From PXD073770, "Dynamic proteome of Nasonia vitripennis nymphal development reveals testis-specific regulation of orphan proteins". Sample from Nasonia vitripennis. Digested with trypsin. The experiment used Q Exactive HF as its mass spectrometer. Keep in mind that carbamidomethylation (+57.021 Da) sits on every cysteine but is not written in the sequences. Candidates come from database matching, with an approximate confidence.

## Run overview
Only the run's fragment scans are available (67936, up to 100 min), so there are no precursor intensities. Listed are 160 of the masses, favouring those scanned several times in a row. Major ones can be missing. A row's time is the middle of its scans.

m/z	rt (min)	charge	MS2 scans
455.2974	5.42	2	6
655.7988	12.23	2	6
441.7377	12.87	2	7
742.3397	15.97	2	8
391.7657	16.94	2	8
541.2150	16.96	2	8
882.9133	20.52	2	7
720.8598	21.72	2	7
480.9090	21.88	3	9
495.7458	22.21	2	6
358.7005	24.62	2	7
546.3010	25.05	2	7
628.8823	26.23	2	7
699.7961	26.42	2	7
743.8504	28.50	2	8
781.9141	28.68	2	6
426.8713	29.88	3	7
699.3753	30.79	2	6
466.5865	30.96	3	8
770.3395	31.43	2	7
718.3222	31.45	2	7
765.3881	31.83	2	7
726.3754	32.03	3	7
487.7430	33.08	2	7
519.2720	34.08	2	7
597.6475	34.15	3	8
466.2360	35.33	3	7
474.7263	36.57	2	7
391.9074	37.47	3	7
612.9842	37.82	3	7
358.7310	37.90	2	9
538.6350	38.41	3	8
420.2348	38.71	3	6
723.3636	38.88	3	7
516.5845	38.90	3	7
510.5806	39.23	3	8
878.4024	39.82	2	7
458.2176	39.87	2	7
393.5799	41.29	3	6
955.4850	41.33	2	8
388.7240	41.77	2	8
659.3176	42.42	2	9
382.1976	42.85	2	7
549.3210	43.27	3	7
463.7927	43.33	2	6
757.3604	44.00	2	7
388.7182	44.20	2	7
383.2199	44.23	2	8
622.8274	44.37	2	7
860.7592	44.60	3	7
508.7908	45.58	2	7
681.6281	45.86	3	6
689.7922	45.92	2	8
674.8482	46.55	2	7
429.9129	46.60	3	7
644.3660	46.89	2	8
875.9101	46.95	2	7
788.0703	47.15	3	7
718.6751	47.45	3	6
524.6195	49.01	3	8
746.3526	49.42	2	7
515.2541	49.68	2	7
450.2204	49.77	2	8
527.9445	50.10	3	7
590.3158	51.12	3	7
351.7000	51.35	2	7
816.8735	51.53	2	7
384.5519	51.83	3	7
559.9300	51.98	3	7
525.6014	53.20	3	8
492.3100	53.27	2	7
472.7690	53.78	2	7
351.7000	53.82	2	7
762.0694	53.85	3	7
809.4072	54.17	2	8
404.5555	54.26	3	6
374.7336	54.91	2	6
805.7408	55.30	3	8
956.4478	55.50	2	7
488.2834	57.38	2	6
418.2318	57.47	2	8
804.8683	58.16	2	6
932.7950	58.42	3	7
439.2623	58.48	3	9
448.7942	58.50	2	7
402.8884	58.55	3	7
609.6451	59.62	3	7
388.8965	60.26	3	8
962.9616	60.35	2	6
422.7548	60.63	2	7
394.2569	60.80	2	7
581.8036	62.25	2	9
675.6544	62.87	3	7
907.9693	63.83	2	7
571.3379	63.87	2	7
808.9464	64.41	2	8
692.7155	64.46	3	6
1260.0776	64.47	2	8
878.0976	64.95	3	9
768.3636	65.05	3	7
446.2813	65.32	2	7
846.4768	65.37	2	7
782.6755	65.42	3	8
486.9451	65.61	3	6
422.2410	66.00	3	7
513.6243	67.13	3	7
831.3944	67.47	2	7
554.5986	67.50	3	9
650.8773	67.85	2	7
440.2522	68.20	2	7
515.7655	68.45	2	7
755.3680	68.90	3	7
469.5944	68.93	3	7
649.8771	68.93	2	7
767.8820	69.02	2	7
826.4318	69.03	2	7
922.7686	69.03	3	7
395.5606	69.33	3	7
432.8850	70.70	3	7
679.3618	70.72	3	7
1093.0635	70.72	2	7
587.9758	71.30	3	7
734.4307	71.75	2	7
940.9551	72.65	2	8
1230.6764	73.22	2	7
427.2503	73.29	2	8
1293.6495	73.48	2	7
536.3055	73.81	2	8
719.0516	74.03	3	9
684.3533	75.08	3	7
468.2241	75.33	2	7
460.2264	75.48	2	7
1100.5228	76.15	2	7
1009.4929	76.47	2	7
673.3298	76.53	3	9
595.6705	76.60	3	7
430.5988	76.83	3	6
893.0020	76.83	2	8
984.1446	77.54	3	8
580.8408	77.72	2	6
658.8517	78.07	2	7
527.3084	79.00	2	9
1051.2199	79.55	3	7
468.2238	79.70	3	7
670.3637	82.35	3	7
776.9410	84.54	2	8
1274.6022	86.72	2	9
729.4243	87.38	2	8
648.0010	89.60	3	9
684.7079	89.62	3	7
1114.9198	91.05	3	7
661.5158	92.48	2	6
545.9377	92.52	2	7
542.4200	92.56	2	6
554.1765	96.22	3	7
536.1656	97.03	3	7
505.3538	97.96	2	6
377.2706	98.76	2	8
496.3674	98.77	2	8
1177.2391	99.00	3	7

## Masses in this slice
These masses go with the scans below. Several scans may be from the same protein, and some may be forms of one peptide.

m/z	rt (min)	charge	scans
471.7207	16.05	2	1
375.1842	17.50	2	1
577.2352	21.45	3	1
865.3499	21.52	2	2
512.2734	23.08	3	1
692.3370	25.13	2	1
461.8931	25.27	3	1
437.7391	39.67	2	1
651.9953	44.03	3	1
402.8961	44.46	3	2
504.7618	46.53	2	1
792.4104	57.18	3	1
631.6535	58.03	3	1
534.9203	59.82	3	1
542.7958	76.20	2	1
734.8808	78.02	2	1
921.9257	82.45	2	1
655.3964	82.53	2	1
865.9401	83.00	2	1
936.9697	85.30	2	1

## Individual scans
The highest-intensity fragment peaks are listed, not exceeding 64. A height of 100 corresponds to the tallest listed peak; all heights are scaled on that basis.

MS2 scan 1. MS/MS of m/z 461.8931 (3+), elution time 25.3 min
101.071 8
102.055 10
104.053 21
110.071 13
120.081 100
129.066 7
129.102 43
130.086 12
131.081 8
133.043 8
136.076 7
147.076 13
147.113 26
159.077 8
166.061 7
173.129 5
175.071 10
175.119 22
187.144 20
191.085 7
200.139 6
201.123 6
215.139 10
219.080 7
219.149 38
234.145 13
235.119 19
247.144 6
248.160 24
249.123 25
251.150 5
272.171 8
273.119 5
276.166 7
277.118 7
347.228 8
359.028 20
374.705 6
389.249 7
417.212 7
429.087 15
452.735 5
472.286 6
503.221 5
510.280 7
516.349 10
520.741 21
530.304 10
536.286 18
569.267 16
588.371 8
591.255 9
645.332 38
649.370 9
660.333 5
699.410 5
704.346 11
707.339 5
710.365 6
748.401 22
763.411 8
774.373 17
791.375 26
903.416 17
Proposed sequence: FVPHQDNELER
Reliability: almost certain, 99%
Alternative assignments: n/a
From: FERM domain-containing protein (A0A7M7QBI8)
Labelled peaks: 101.071 immonium Q, 102.055 immonium E, 110.071 immonium H, 120.081 immonium F, 175.119 y1, 219.149 a2, 247.144 b2, 520.741 y8^2, 569.267 y9^2, 660.333 y5, 903.416 y7

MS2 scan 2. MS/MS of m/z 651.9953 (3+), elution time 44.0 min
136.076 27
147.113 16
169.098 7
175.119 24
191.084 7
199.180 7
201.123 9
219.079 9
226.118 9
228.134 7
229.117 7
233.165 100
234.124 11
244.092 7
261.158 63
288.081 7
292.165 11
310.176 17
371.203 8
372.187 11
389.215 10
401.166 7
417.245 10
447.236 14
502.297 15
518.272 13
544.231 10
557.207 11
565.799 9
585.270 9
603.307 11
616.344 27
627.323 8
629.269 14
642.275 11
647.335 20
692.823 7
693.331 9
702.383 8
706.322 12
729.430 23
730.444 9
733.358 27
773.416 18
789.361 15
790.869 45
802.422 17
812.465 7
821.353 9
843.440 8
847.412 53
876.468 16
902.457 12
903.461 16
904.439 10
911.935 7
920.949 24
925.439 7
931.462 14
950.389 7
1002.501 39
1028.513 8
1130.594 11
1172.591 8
Proposed sequence: IFIDGDYKAEGQVAHYK
Reliability: almost certain, 99%
Alternative assignments: n/a
From: Circadian clock-controlled protein (100114965, A0A7M7GCV1)
Labelled peaks: 136.076 immonium Y, 147.113 y1, 201.123 int ID-28, 228.134 int QV, 229.117 int ID, 233.165 a2, 261.158 b2, 288.081 int DGD, 292.165 y2-18, 310.176 y2, 401.166 int IDGD, 447.236 y3, 518.272 y4, 565.799 y10^2, 647.335 y11^2, 733.358 y13^2, 790.869 y14^2, 802.422 y7, 847.412 y15^2, 904.439 b16^2, 911.935 y16-18^2, 920.949 y16^2, 931.462 y8, 1002.501 y9, 1130.594 y10

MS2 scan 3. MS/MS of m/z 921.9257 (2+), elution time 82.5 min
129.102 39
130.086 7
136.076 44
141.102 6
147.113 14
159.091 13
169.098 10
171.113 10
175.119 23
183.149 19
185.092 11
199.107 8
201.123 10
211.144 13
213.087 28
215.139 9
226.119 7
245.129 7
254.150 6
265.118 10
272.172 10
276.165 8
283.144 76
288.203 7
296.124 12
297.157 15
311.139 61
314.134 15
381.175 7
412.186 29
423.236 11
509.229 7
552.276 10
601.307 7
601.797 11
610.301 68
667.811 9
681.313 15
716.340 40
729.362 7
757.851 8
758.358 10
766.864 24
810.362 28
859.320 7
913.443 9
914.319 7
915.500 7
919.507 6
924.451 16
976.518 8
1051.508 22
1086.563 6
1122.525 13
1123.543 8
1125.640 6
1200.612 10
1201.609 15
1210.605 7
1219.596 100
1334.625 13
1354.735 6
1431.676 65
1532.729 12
Proposed sequence: FYTPDPAQLEEEFTR
Reliability: highly likely, 90%
Alternative assignments: n/a
From: FERM domain-containing protein (A0A7M7QBI8)
Labelled peaks: 136.076 immonium Y, 141.102 int PA-28, 169.098 int PA, 171.113 int TP-28, 175.119 y1, 185.092 int PD-28, 199.107 int TP, 213.087 int PD, 265.118 int YT, 276.165 y2, 283.144 a2, 296.124 int TPD-18, 297.157 int PAQ, 311.139 b2, 314.134 int TPD, 381.175 int PDPA, 412.186 b3, 423.236 y3, 552.276 y4, 610.301 y10^2, 667.811 y11^2, 681.313 y5, 716.340 y12^2, 757.851 y13-18^2, 758.358 y13-17^2, 766.864 y13^2, 810.362 y6, 1051.508 y8, 1219.596 y10, 1334.625 y11, 1431.676 y12, 1532.729 y13

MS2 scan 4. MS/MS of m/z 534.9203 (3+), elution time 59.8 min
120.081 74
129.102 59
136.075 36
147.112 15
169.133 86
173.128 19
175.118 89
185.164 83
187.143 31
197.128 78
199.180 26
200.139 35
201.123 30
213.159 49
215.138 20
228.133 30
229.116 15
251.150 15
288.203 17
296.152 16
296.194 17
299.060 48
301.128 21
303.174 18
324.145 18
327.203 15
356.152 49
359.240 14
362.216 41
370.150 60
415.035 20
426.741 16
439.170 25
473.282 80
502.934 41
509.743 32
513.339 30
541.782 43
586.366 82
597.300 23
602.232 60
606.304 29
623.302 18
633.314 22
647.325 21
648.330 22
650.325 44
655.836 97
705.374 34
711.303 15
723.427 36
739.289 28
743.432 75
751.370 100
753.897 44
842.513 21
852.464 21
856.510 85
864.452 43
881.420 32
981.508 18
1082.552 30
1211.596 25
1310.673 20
Proposed sequence: HWDYHLTDFVNR
Reliability: almost certain, 99%
Alternative assignments: n/a
From: Circadian clock-controlled protein (100114965, A0A7M7GCV1)
Labelled peaks: 120.081 immonium F, 136.075 immonium Y, 175.118 y1, 296.152 a2, 324.145 b2, 370.150 b5^2, 439.170 b3, 602.232 b4, 650.325 y5, 739.289 b5, 751.370 y6, 864.452 y7

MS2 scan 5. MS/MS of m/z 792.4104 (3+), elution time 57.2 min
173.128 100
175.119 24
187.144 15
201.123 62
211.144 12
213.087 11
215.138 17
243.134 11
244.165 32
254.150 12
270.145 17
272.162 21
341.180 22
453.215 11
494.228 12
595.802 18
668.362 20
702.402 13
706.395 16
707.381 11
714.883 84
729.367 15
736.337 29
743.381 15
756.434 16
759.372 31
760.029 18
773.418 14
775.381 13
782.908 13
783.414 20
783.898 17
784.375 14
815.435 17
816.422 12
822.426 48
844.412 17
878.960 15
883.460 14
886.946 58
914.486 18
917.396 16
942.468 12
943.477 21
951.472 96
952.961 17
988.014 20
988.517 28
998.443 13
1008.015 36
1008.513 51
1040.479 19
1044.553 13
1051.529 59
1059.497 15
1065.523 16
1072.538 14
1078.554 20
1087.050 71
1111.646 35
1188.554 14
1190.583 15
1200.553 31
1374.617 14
Proposed sequence: SIASLEESQPPRPYVETGSLGR isolated at M+2
Reliability: highly likely, 90%
Alternative assignments: n/a
From: FERM domain-containing protein (A0A7M7QBI8)
Labelled peaks: 173.128 a2, 175.119 y1, 201.123 b2, 215.138 int LE-28, 243.134 int LE, 244.165 a3, 254.150 b3-18, 272.162 b3, 341.180 b4-18, 714.883 y13^2, 822.426 y15^2, 886.946 y16^2, 942.468 y17-18^2, 951.472 y17^2, 1008.015 y18^2, 1008.513 y18^2 M+1, 1051.529 y19^2, 1078.554 y10, 1087.050 y20^2

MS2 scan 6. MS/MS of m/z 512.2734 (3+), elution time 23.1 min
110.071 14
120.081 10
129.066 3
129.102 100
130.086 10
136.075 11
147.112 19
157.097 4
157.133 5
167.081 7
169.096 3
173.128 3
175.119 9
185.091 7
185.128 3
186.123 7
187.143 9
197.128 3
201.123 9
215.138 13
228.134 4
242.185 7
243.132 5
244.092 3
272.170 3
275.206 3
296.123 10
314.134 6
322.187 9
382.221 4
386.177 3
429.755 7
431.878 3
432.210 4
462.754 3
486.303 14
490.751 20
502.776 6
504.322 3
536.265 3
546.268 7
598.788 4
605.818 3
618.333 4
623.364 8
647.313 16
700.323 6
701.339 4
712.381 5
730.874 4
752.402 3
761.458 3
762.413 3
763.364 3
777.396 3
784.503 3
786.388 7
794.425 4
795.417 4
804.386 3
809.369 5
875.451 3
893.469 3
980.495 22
Proposed sequence: LKPSEPMEHPITR
Reliability: almost certain, 99%
Alternative assignments: n/a
From: Mitotic checkpoint protein and poly(A)+ RNA export protein (A0A7M7LLJ4)
Labelled peaks: 110.071 immonium H, 175.119 y1, 186.123 y3-18^2, 242.185 b2, 296.123 int PSE-18, 314.134 int PSE, 431.878 y11^3, 432.210 y11^3 M+1, 486.303 y4, 490.751 y8^2, 546.268 y9-18^2, 598.788 y10^2, 623.364 y5, 647.313 y11^2, 752.402 y6, 980.495 y8

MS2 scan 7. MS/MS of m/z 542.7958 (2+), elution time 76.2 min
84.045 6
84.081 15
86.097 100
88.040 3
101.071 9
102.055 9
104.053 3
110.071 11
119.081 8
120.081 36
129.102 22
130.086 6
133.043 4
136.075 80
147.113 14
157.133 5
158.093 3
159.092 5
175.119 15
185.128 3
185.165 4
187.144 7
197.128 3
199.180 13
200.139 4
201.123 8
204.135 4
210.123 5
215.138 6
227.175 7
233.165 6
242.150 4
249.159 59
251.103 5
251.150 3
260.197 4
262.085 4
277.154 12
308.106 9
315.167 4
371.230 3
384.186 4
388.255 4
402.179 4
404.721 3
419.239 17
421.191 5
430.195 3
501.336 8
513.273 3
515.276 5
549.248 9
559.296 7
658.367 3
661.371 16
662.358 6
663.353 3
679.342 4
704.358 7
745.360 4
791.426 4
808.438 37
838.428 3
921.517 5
Proposed sequence: YLFCLQIK
Reliability: almost certain, 99%
Alternative assignments: n/a
From: FERM domain-containing protein (A0A7M7QBI8)
Labelled peaks: 84.045 immonium Q-17, 84.081 immonium K-17, 86.097 immonium L/I, 101.071 immonium Q, 120.081 immonium F, 129.102 y1-18, 130.086 y1-17, 133.043 immonium C(cam), 136.075 immonium Y, 147.113 y1, 242.150 int LQ, 249.159 a2, 260.197 y2, 277.154 b2, 308.106 int FC, 371.230 y3-17, 388.255 y3, 402.179 int CLQ, 404.721 y6^2, 421.191 int LFC, 501.336 y4, 549.248 int FCLQ, 661.371 y5, 808.438 y6, 921.517 y7

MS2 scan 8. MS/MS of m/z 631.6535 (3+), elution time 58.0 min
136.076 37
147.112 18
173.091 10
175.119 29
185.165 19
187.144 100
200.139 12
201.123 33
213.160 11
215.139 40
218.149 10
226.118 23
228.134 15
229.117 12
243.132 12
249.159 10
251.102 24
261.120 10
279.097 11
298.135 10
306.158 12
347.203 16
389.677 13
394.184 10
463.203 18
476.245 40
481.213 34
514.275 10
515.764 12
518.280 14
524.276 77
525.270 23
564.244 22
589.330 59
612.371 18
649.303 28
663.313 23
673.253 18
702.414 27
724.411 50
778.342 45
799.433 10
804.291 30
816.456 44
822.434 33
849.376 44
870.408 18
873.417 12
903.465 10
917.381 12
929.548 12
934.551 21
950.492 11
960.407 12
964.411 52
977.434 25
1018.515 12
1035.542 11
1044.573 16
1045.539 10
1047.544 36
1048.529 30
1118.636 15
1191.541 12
Proposed sequence: HAGQSPAEADLNLLETAR
Reliability: almost certain, 99%
Alternative assignments: n/a
From: FERM domain-containing protein (A0A7M7QBI8)
Labelled peaks: 175.119 y1, 347.203 y3, 389.677 b8^2, 394.184 b4, 463.203 b5-18, 476.245 y4, 481.213 b5, 514.275 y9-17^2, 589.330 y5, 649.303 b7, 702.414 y6, 778.342 b8, 799.433 y7-17, 816.456 y7, 849.376 b9, 929.548 y8, 964.411 b10, 1044.573 y9, 1191.541 b12
Another precursor seems to contribute: EEHYNMLQADVEEMR (3+), giving 306.158 y2, 564.244 y4, 663.313 y5, 673.253 b5, 804.291 b6, 917.381 b7, 977.434 y8

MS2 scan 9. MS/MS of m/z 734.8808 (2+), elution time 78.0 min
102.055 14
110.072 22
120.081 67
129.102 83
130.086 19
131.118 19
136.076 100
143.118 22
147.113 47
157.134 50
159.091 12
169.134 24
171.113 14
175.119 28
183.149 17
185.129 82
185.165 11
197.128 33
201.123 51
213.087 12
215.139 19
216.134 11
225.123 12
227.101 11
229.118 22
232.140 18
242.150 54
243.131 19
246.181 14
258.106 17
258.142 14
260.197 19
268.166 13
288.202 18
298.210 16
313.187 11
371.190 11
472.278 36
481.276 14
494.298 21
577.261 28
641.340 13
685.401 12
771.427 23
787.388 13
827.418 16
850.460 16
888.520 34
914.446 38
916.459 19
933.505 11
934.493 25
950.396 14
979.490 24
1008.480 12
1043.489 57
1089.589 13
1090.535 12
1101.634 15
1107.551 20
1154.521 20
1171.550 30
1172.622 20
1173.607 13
Proposed sequence: LAIQESWM[+15.9949]TFVK
Reliability: almost certain, 99%
Alternative assignments: n/a
From: Circadian clock-controlled protein (100114965, A0A7M7GCV1)
Labelled peaks: 102.055 immonium E, 120.081 immonium F, 129.102 y1-18, 130.086 y1-17, 147.113 y1, 157.134 a2, 159.091 immonium W, 185.129 b2, 246.181 y2, 298.210 b3, 313.187 int AIQ, 371.190 int IQE, 494.298 y4, 641.340 y5, 827.418 y6, 914.446 y7, 979.490 y8-64, 1043.489 y8, 1107.551 y9-64, 1154.521 y9-17, 1171.550 y9

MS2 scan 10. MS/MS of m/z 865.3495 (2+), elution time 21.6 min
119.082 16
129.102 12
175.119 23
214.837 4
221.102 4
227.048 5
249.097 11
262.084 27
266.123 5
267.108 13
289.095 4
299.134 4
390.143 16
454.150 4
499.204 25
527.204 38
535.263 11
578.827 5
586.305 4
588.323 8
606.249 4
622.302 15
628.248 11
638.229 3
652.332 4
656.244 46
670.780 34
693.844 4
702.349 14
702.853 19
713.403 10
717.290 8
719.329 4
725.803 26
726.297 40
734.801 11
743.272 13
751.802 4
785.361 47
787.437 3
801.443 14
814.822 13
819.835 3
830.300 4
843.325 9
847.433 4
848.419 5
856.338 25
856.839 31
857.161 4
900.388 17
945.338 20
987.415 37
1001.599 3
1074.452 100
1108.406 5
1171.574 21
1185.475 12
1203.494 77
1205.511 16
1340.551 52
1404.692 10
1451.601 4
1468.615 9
Proposed sequence: TCQHESSDYSSCLR
Reliability: almost certain, 99%
Alternative assignments: n/a
From: Circadian clock-controlled protein (100114965, A0A7M7GCV1)
Labelled peaks: 175.119 y1, 249.097 int HE-18, 262.084 b2, 266.123 int QH, 267.108 int HE, 289.095 int CQ, 390.143 b3, 499.204 a4, 527.204 b4, 535.263 y4, 622.302 y5, 628.248 a5, 638.229 b5-18, 656.244 b5, 670.780 y11^2, 725.803 y12-18^2, 726.297 y12-17^2, 734.801 y12^2, 743.272 b6, 785.361 y6, 814.822 y13^2, 830.300 b7, 856.338 precursor-18^2, 856.839 precursor-17^2, 900.388 y7, 945.338 b8, 987.415 y8, 1074.452 y9, 1108.406 b9, 1185.475 y10-18, 1203.494 y10, 1340.551 y11, 1451.601 y12-17, 1468.615 y12

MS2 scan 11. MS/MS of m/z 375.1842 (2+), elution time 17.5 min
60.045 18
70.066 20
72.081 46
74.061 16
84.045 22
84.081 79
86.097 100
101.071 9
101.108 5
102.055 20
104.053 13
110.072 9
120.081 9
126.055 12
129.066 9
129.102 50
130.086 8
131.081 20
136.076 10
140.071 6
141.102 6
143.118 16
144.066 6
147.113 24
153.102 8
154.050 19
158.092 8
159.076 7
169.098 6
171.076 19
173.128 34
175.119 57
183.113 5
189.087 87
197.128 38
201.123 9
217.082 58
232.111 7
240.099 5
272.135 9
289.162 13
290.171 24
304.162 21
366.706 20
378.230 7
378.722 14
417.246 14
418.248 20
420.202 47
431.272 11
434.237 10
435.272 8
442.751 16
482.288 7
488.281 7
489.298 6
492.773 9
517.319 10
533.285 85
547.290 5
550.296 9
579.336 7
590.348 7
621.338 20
Proposed sequence: no peptide assigned

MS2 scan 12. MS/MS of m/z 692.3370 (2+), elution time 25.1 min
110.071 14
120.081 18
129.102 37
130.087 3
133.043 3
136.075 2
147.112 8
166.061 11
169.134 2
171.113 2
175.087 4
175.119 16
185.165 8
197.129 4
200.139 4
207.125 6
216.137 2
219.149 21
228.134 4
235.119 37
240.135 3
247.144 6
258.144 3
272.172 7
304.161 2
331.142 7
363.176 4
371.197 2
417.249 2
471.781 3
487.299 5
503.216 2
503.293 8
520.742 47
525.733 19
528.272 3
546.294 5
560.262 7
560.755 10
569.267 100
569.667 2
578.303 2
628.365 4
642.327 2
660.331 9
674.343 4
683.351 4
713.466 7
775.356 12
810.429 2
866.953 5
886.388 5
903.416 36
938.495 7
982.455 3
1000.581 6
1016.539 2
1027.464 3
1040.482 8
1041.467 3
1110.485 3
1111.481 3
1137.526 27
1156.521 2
Same neutral mass as scan 1, in a different charge state and at about the same time. Shared peaks include that scan's b2, y1, y5, y7, y8^2 and y9^2.
Proposed sequence: FVPHQDNELER
Reliability: almost certain, 99%
Alternative assignments: n/a
From: FERM domain-containing protein (A0A7M7QBI8)
Labelled peaks: 110.071 immonium H, 120.081 immonium F, 169.134 int VP-28, 175.119 y1, 197.129 int VP, 207.125 int PH-28, 219.149 a2, 235.119 int PH, 247.144 b2, 304.161 y2, 363.176 int PHQ, 417.249 y3, 520.742 y8^2, 528.272 y4-18, 546.294 y4, 560.262 y9-18^2, 560.755 y9-17^2, 569.267 y9^2, 660.331 y5, 775.356 y6, 886.388 y7-17, 903.416 y7, 1040.482 y8, 1137.526 y9

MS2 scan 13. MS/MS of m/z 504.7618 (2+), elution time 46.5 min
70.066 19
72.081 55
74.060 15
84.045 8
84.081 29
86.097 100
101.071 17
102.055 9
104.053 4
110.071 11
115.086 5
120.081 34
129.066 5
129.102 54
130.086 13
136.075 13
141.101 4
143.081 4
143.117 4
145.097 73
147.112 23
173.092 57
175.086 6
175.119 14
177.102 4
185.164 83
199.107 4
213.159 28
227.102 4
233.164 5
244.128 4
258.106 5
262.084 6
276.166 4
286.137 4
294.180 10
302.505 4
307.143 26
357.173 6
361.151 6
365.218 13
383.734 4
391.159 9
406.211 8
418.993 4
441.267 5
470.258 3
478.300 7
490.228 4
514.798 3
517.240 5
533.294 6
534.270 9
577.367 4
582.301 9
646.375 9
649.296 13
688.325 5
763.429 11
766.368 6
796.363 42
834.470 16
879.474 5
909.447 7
Proposed sequence: VLFDQVCK
Reliability: almost certain, 99%
Alternative assignments: n/a
From: FERM domain-containing protein (A0A7M7QBI8)
Labelled peaks: 72.081 immonium V, 84.045 immonium Q-17, 84.081 immonium K-17, 86.097 immonium L/I, 101.071 immonium Q, 120.081 immonium F, 129.102 y1-18, 130.086 y1-17, 147.112 y1, 185.164 a2, 213.159 b2, 307.143 y2, 391.159 int FDQ, 406.211 y3, 490.228 int FDQV, 517.240 y4-17, 534.270 y4, 649.296 y5, 796.363 y6, 909.447 y7
Another precursor seems to contribute: TAAGEVIAFK (2+), giving 173.092 b2, 244.128 b3, 294.180 y2, 365.218 y3, 478.300 y4, 577.367 y5, 763.429 y7, 834.470 y8

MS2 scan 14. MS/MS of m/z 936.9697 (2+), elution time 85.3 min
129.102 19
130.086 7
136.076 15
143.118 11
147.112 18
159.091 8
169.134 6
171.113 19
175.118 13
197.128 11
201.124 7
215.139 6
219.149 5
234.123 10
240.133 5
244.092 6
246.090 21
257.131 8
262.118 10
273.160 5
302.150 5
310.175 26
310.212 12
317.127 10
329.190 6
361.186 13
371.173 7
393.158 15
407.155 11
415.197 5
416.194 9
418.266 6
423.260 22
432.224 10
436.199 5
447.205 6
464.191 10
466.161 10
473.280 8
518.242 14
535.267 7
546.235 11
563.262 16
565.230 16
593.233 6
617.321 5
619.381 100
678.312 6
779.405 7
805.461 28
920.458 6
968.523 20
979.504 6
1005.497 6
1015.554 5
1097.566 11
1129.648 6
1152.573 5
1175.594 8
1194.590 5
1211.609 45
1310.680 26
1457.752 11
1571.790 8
Proposed sequence: VAMNFVNEYWPVLYK
Reliability: almost certain, 99%
Alternative assignments: n/a
From: Circadian clock-controlled protein (100114965, A0A7M7GCV1)
Labelled peaks: 129.102 y1-18, 130.086 y1-17, 136.076 immonium Y, 143.118 a2, 147.112 y1, 159.091 immonium W, 169.134 int PV-28, 171.113 b2, 197.128 int PV, 234.123 int NF-28, 244.092 int NE, 246.090 int MN, 262.118 int NF, 302.150 b3, 310.175 y2, 310.212 int PVL, 317.127 int AMN, 361.186 int NFV, 393.158 int MNF, 407.155 int NEY, 416.194 b4, 423.260 y3, 447.205 int YWP, 535.267 a5, 546.235 b5-17, 563.262 b5, 593.233 int NEYW, 619.381 y5, 805.461 y6, 968.523 y7, 1097.566 y8, 1194.590 y9-17, 1211.609 y9, 1310.680 y10, 1457.752 y11, 1571.790 y12

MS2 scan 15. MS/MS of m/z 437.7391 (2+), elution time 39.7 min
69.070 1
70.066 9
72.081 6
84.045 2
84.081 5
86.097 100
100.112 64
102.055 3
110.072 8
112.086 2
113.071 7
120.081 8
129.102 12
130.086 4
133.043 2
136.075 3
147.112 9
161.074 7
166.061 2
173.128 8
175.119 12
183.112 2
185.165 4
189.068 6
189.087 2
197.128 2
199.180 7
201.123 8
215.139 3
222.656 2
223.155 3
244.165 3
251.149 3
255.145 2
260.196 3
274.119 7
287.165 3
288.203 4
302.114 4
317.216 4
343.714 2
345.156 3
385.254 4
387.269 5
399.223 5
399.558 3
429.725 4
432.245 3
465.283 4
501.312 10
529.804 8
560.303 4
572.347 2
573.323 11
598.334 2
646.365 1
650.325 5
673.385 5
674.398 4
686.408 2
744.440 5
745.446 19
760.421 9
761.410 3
Proposed sequence: GMLPTVEK
Reliability: highly likely, 90%
Alternative assignments: n/a
From: Circadian clock-controlled protein (100114965, A0A7M7GCV1)
Labelled peaks: 70.066 immonium P, 72.081 immonium V, 84.045 immonium E-18, 84.081 immonium K-17, 86.097 immonium L/I, 102.055 immonium E, 129.102 y1-18, 130.086 y1-17, 147.112 y1, 161.074 a2, 189.068 b2, 287.165 y5^2, 573.323 y5, 686.408 y6

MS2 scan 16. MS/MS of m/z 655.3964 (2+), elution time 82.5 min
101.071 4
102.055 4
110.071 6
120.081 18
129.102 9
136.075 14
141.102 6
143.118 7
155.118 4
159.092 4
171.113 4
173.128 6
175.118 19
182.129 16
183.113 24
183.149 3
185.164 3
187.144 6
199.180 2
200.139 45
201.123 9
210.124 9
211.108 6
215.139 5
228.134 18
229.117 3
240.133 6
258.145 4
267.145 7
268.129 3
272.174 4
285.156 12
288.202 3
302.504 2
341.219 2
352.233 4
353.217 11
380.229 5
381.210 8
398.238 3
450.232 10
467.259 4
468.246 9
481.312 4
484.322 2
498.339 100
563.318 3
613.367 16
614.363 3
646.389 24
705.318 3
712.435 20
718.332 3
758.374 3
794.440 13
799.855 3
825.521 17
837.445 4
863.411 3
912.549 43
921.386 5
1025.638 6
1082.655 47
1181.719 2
Proposed sequence: QVGLSLVDPLLR
Reliability: almost certain, 99%
Alternative assignments: n/a
From: FERM domain-containing protein (A0A7M7QBI8)
Labelled peaks: 101.071 a1, 143.118 int GL-28, 171.113 int GL, 173.128 int LS-28, 175.118 y1, 183.113 int LS-18, 200.139 a2, 201.123 int LS, 210.124 b2-18, 211.108 b2-17, 228.134 b2, 240.133 int GLS-18, 258.145 int GLS, 267.145 b3-18, 268.129 b3-17, 285.156 b3, 288.202 y2, 380.229 b4-18, 381.210 b4-17, 398.238 b4, 467.259 b5-18, 468.246 b5-17, 481.312 y4-17, 498.339 y4, 613.367 y5, 646.389 precursor-18^2, 712.435 y6, 794.440 b8-18, 825.521 y7, 912.549 y8, 1025.638 y9, 1082.655 y10, 1181.719 y11

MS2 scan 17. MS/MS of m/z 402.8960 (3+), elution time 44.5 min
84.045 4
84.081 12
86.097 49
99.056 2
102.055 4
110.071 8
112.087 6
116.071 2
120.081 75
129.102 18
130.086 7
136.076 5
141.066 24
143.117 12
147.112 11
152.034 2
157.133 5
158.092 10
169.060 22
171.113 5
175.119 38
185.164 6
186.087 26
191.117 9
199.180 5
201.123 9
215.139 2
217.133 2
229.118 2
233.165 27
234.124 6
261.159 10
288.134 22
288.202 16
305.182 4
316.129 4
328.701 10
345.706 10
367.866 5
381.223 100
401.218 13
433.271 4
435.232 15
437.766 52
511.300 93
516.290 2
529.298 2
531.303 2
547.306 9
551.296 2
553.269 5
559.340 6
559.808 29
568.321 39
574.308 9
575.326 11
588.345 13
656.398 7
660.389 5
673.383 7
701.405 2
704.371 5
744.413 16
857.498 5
Proposed sequence: ANFLAVRPYR
Reliability: almost certain, 99%
Alternative assignments: n/a
From: Circadian clock-controlled protein (100114965, A0A7M7GCV1)
Labelled peaks: 86.097 immonium L/I, 112.087 immonium R-17, 120.081 immonium F, 136.076 immonium Y, 143.117 int AV-28, 158.092 a2, 169.060 b2-17, 171.113 int AV, 175.119 y1, 186.087 b2, 233.165 int FL-28, 261.159 int FL, 316.129 b3-17, 345.706 y5^2, 381.223 y6^2, 435.232 y3, 437.766 y7^2, 511.300 y8^2, 516.290 int VRPY, 559.808 y9-17^2, 568.321 y9^2, 574.308 y4-17, 673.383 y5-17, 744.413 y6-17, 857.498 y7-17

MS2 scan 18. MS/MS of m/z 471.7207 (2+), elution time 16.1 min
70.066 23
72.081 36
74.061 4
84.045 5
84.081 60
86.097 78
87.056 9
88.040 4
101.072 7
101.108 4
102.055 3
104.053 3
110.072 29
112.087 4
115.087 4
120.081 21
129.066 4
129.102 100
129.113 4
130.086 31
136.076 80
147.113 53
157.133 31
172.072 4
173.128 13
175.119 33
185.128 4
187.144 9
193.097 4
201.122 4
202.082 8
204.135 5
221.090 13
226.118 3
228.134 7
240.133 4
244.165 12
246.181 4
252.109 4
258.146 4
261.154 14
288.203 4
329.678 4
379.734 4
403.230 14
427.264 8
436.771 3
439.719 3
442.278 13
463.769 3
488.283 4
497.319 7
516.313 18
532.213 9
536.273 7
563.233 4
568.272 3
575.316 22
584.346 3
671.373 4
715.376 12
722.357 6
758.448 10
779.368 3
Proposed sequence: YGM[+15.9949]SGGIGGK
Reliability: almost certain, 99%
Alternative assignments: n/a
From: FERM domain-containing protein (A0A7M7QBI8)
Labelled peaks: 84.081 immonium K-17, 86.097 immonium L/I, 101.108 immonium K, 104.053 immonium M, 129.102 y1-18, 130.086 y1-17, 136.076 immonium Y, 147.113 y1, 193.097 a2, 202.082 int SGG, 204.135 y2, 221.090 b2, 228.134 int GGI, 261.154 y3, 439.719 precursor-64^2, 488.283 y6, 575.316 y7, 715.376 y9-64, 722.357 y8, 779.368 y9

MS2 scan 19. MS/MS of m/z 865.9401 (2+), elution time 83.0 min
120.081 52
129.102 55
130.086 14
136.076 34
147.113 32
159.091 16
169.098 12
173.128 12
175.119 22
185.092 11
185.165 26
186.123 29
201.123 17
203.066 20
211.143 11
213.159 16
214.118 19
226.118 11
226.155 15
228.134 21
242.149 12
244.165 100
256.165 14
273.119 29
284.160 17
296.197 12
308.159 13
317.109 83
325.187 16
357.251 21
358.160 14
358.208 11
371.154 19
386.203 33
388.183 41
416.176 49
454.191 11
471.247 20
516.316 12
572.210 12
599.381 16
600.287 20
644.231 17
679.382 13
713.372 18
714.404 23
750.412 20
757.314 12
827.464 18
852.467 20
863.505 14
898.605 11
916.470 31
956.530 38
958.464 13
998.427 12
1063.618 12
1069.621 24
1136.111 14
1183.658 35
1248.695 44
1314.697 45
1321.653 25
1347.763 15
Proposed sequence: SDNVMNLEIDLEIPK isolated at M+1
Reliability: almost certain, 99%
Alternative assignments: n/a
From: Circadian clock-controlled protein (100114965, A0A7M7GCV1)
Labelled peaks: 129.102 y1-18, 130.086 y1-17, 147.113 y1, 203.066 b2, 226.155 y2-18, 244.165 y2, 317.109 b3, 357.251 y3, 358.160 int EID, 388.183 a4, 416.176 b4, 471.247 int LEID, 599.381 y5, 644.231 b6-17, 714.404 y6, 757.314 b7-17, 956.530 y8, 1069.621 y9, 1183.658 y10, 1314.697 y11

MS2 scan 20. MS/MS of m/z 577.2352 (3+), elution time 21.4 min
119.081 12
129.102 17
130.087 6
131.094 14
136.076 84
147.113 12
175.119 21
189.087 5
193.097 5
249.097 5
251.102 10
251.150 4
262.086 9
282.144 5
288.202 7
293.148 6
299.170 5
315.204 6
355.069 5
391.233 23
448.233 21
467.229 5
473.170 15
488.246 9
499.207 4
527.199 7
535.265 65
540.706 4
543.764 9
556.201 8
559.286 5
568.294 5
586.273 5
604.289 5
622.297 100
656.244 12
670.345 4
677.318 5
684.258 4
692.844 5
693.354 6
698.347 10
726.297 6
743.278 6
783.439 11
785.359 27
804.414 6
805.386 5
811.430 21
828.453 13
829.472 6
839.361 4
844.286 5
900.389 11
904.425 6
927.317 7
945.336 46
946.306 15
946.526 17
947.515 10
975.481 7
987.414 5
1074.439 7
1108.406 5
Same neutral mass as scan 10, in a different charge state and at about the same time. The peaks in common include scan 10's b9, y1, y4, y5, y6, y7, y8 and y9.
Proposed sequence: TCQHESSDYSSCLR
Reliability: almost certain, 99%
Alternative assignments: n/a
From: Circadian clock-controlled protein (100114965, A0A7M7GCV1)
Labelled peaks: 136.076 immonium Y, 175.119 y1, 251.102 int YS, 262.086 b2, 288.202 y2, 448.233 y3, 473.170 b8^2, 499.207 a4, 527.199 b4, 535.265 y4, 604.289 y5-18, 622.297 y5, 656.244 b5, 726.297 y12-17^2, 743.278 b6, 785.359 y6, 900.389 y7, 927.317 b8-18, 945.336 b8, 987.414 y8, 1074.439 y9, 1108.406 b9

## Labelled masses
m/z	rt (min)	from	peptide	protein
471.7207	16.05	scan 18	YGM[+15.9949]SGGIGGK	FERM domain-containing protein (A0A7M7QBI8)
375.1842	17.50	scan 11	unlabelled	-
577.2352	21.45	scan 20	TCQHESSDYSSCLR	Circadian clock-controlled protein (A0A7M7GCV1)
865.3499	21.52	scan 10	TCQHESSDYSSCLR	Circadian clock-controlled protein (A0A7M7GCV1)
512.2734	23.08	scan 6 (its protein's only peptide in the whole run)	LKPSEPMEHPITR	Mitotic checkpoint protein and poly(A)+ RNA export protein (A0A7M7LLJ4) (rests on one peptide)
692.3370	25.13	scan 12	FVPHQDNELER	FERM domain-containing protein (A0A7M7QBI8)
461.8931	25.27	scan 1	FVPHQDNELER	FERM domain-containing protein (A0A7M7QBI8)
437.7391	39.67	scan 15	GMLPTVEK	Circadian clock-controlled protein (A0A7M7GCV1)
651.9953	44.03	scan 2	IFIDGDYKAEGQVAHYK	Circadian clock-controlled protein (A0A7M7GCV1)
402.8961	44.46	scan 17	ANFLAVRPYR	Circadian clock-controlled protein (A0A7M7GCV1)
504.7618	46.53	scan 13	VLFDQVCK	FERM domain-containing protein (A0A7M7QBI8)
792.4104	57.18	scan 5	SIASLEESQPPRPYVETGSLGR isolated at M+2	FERM domain-containing protein (A0A7M7QBI8)
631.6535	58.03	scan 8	HAGQSPAEADLNLLETAR	FERM domain-containing protein (A0A7M7QBI8)
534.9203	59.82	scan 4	HWDYHLTDFVNR	Circadian clock-controlled protein (A0A7M7GCV1)
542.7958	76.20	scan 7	YLFCLQIK	FERM domain-containing protein (A0A7M7QBI8)
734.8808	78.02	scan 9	LAIQESWM[+15.9949]TFVK	Circadian clock-controlled protein (A0A7M7GCV1)
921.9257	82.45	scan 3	FYTPDPAQLEEEFTR	FERM domain-containing protein (A0A7M7QBI8)
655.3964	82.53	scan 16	QVGLSLVDPLLR	FERM domain-containing protein (A0A7M7QBI8)
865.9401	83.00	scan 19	SDNVMNLEIDLEIPK isolated at M+1	Circadian clock-controlled protein (A0A7M7GCV1)
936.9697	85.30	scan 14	VAMNFVNEYWPVLYK	Circadian clock-controlled protein (A0A7M7GCV1)

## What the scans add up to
- Scans 1, 3, 5, 7, 8, 12, 13, 16 and 18: 8 peptides of FERM domain-containing protein (A0A7M7QBI8). These scans cover residues 9-18, 72-79, 112-123, 128-150, 196-206, 215-232 and 877-898 of its 3212 residues.
- Scans 2, 4, 9, 10, 14, 15, 17, 19 and 20: 8 peptides of Circadian clock-controlled protein (100114965, A0A7M7GCV1). These scans cover residues 33-58, 102-143 and 203-237 of its 250 residues.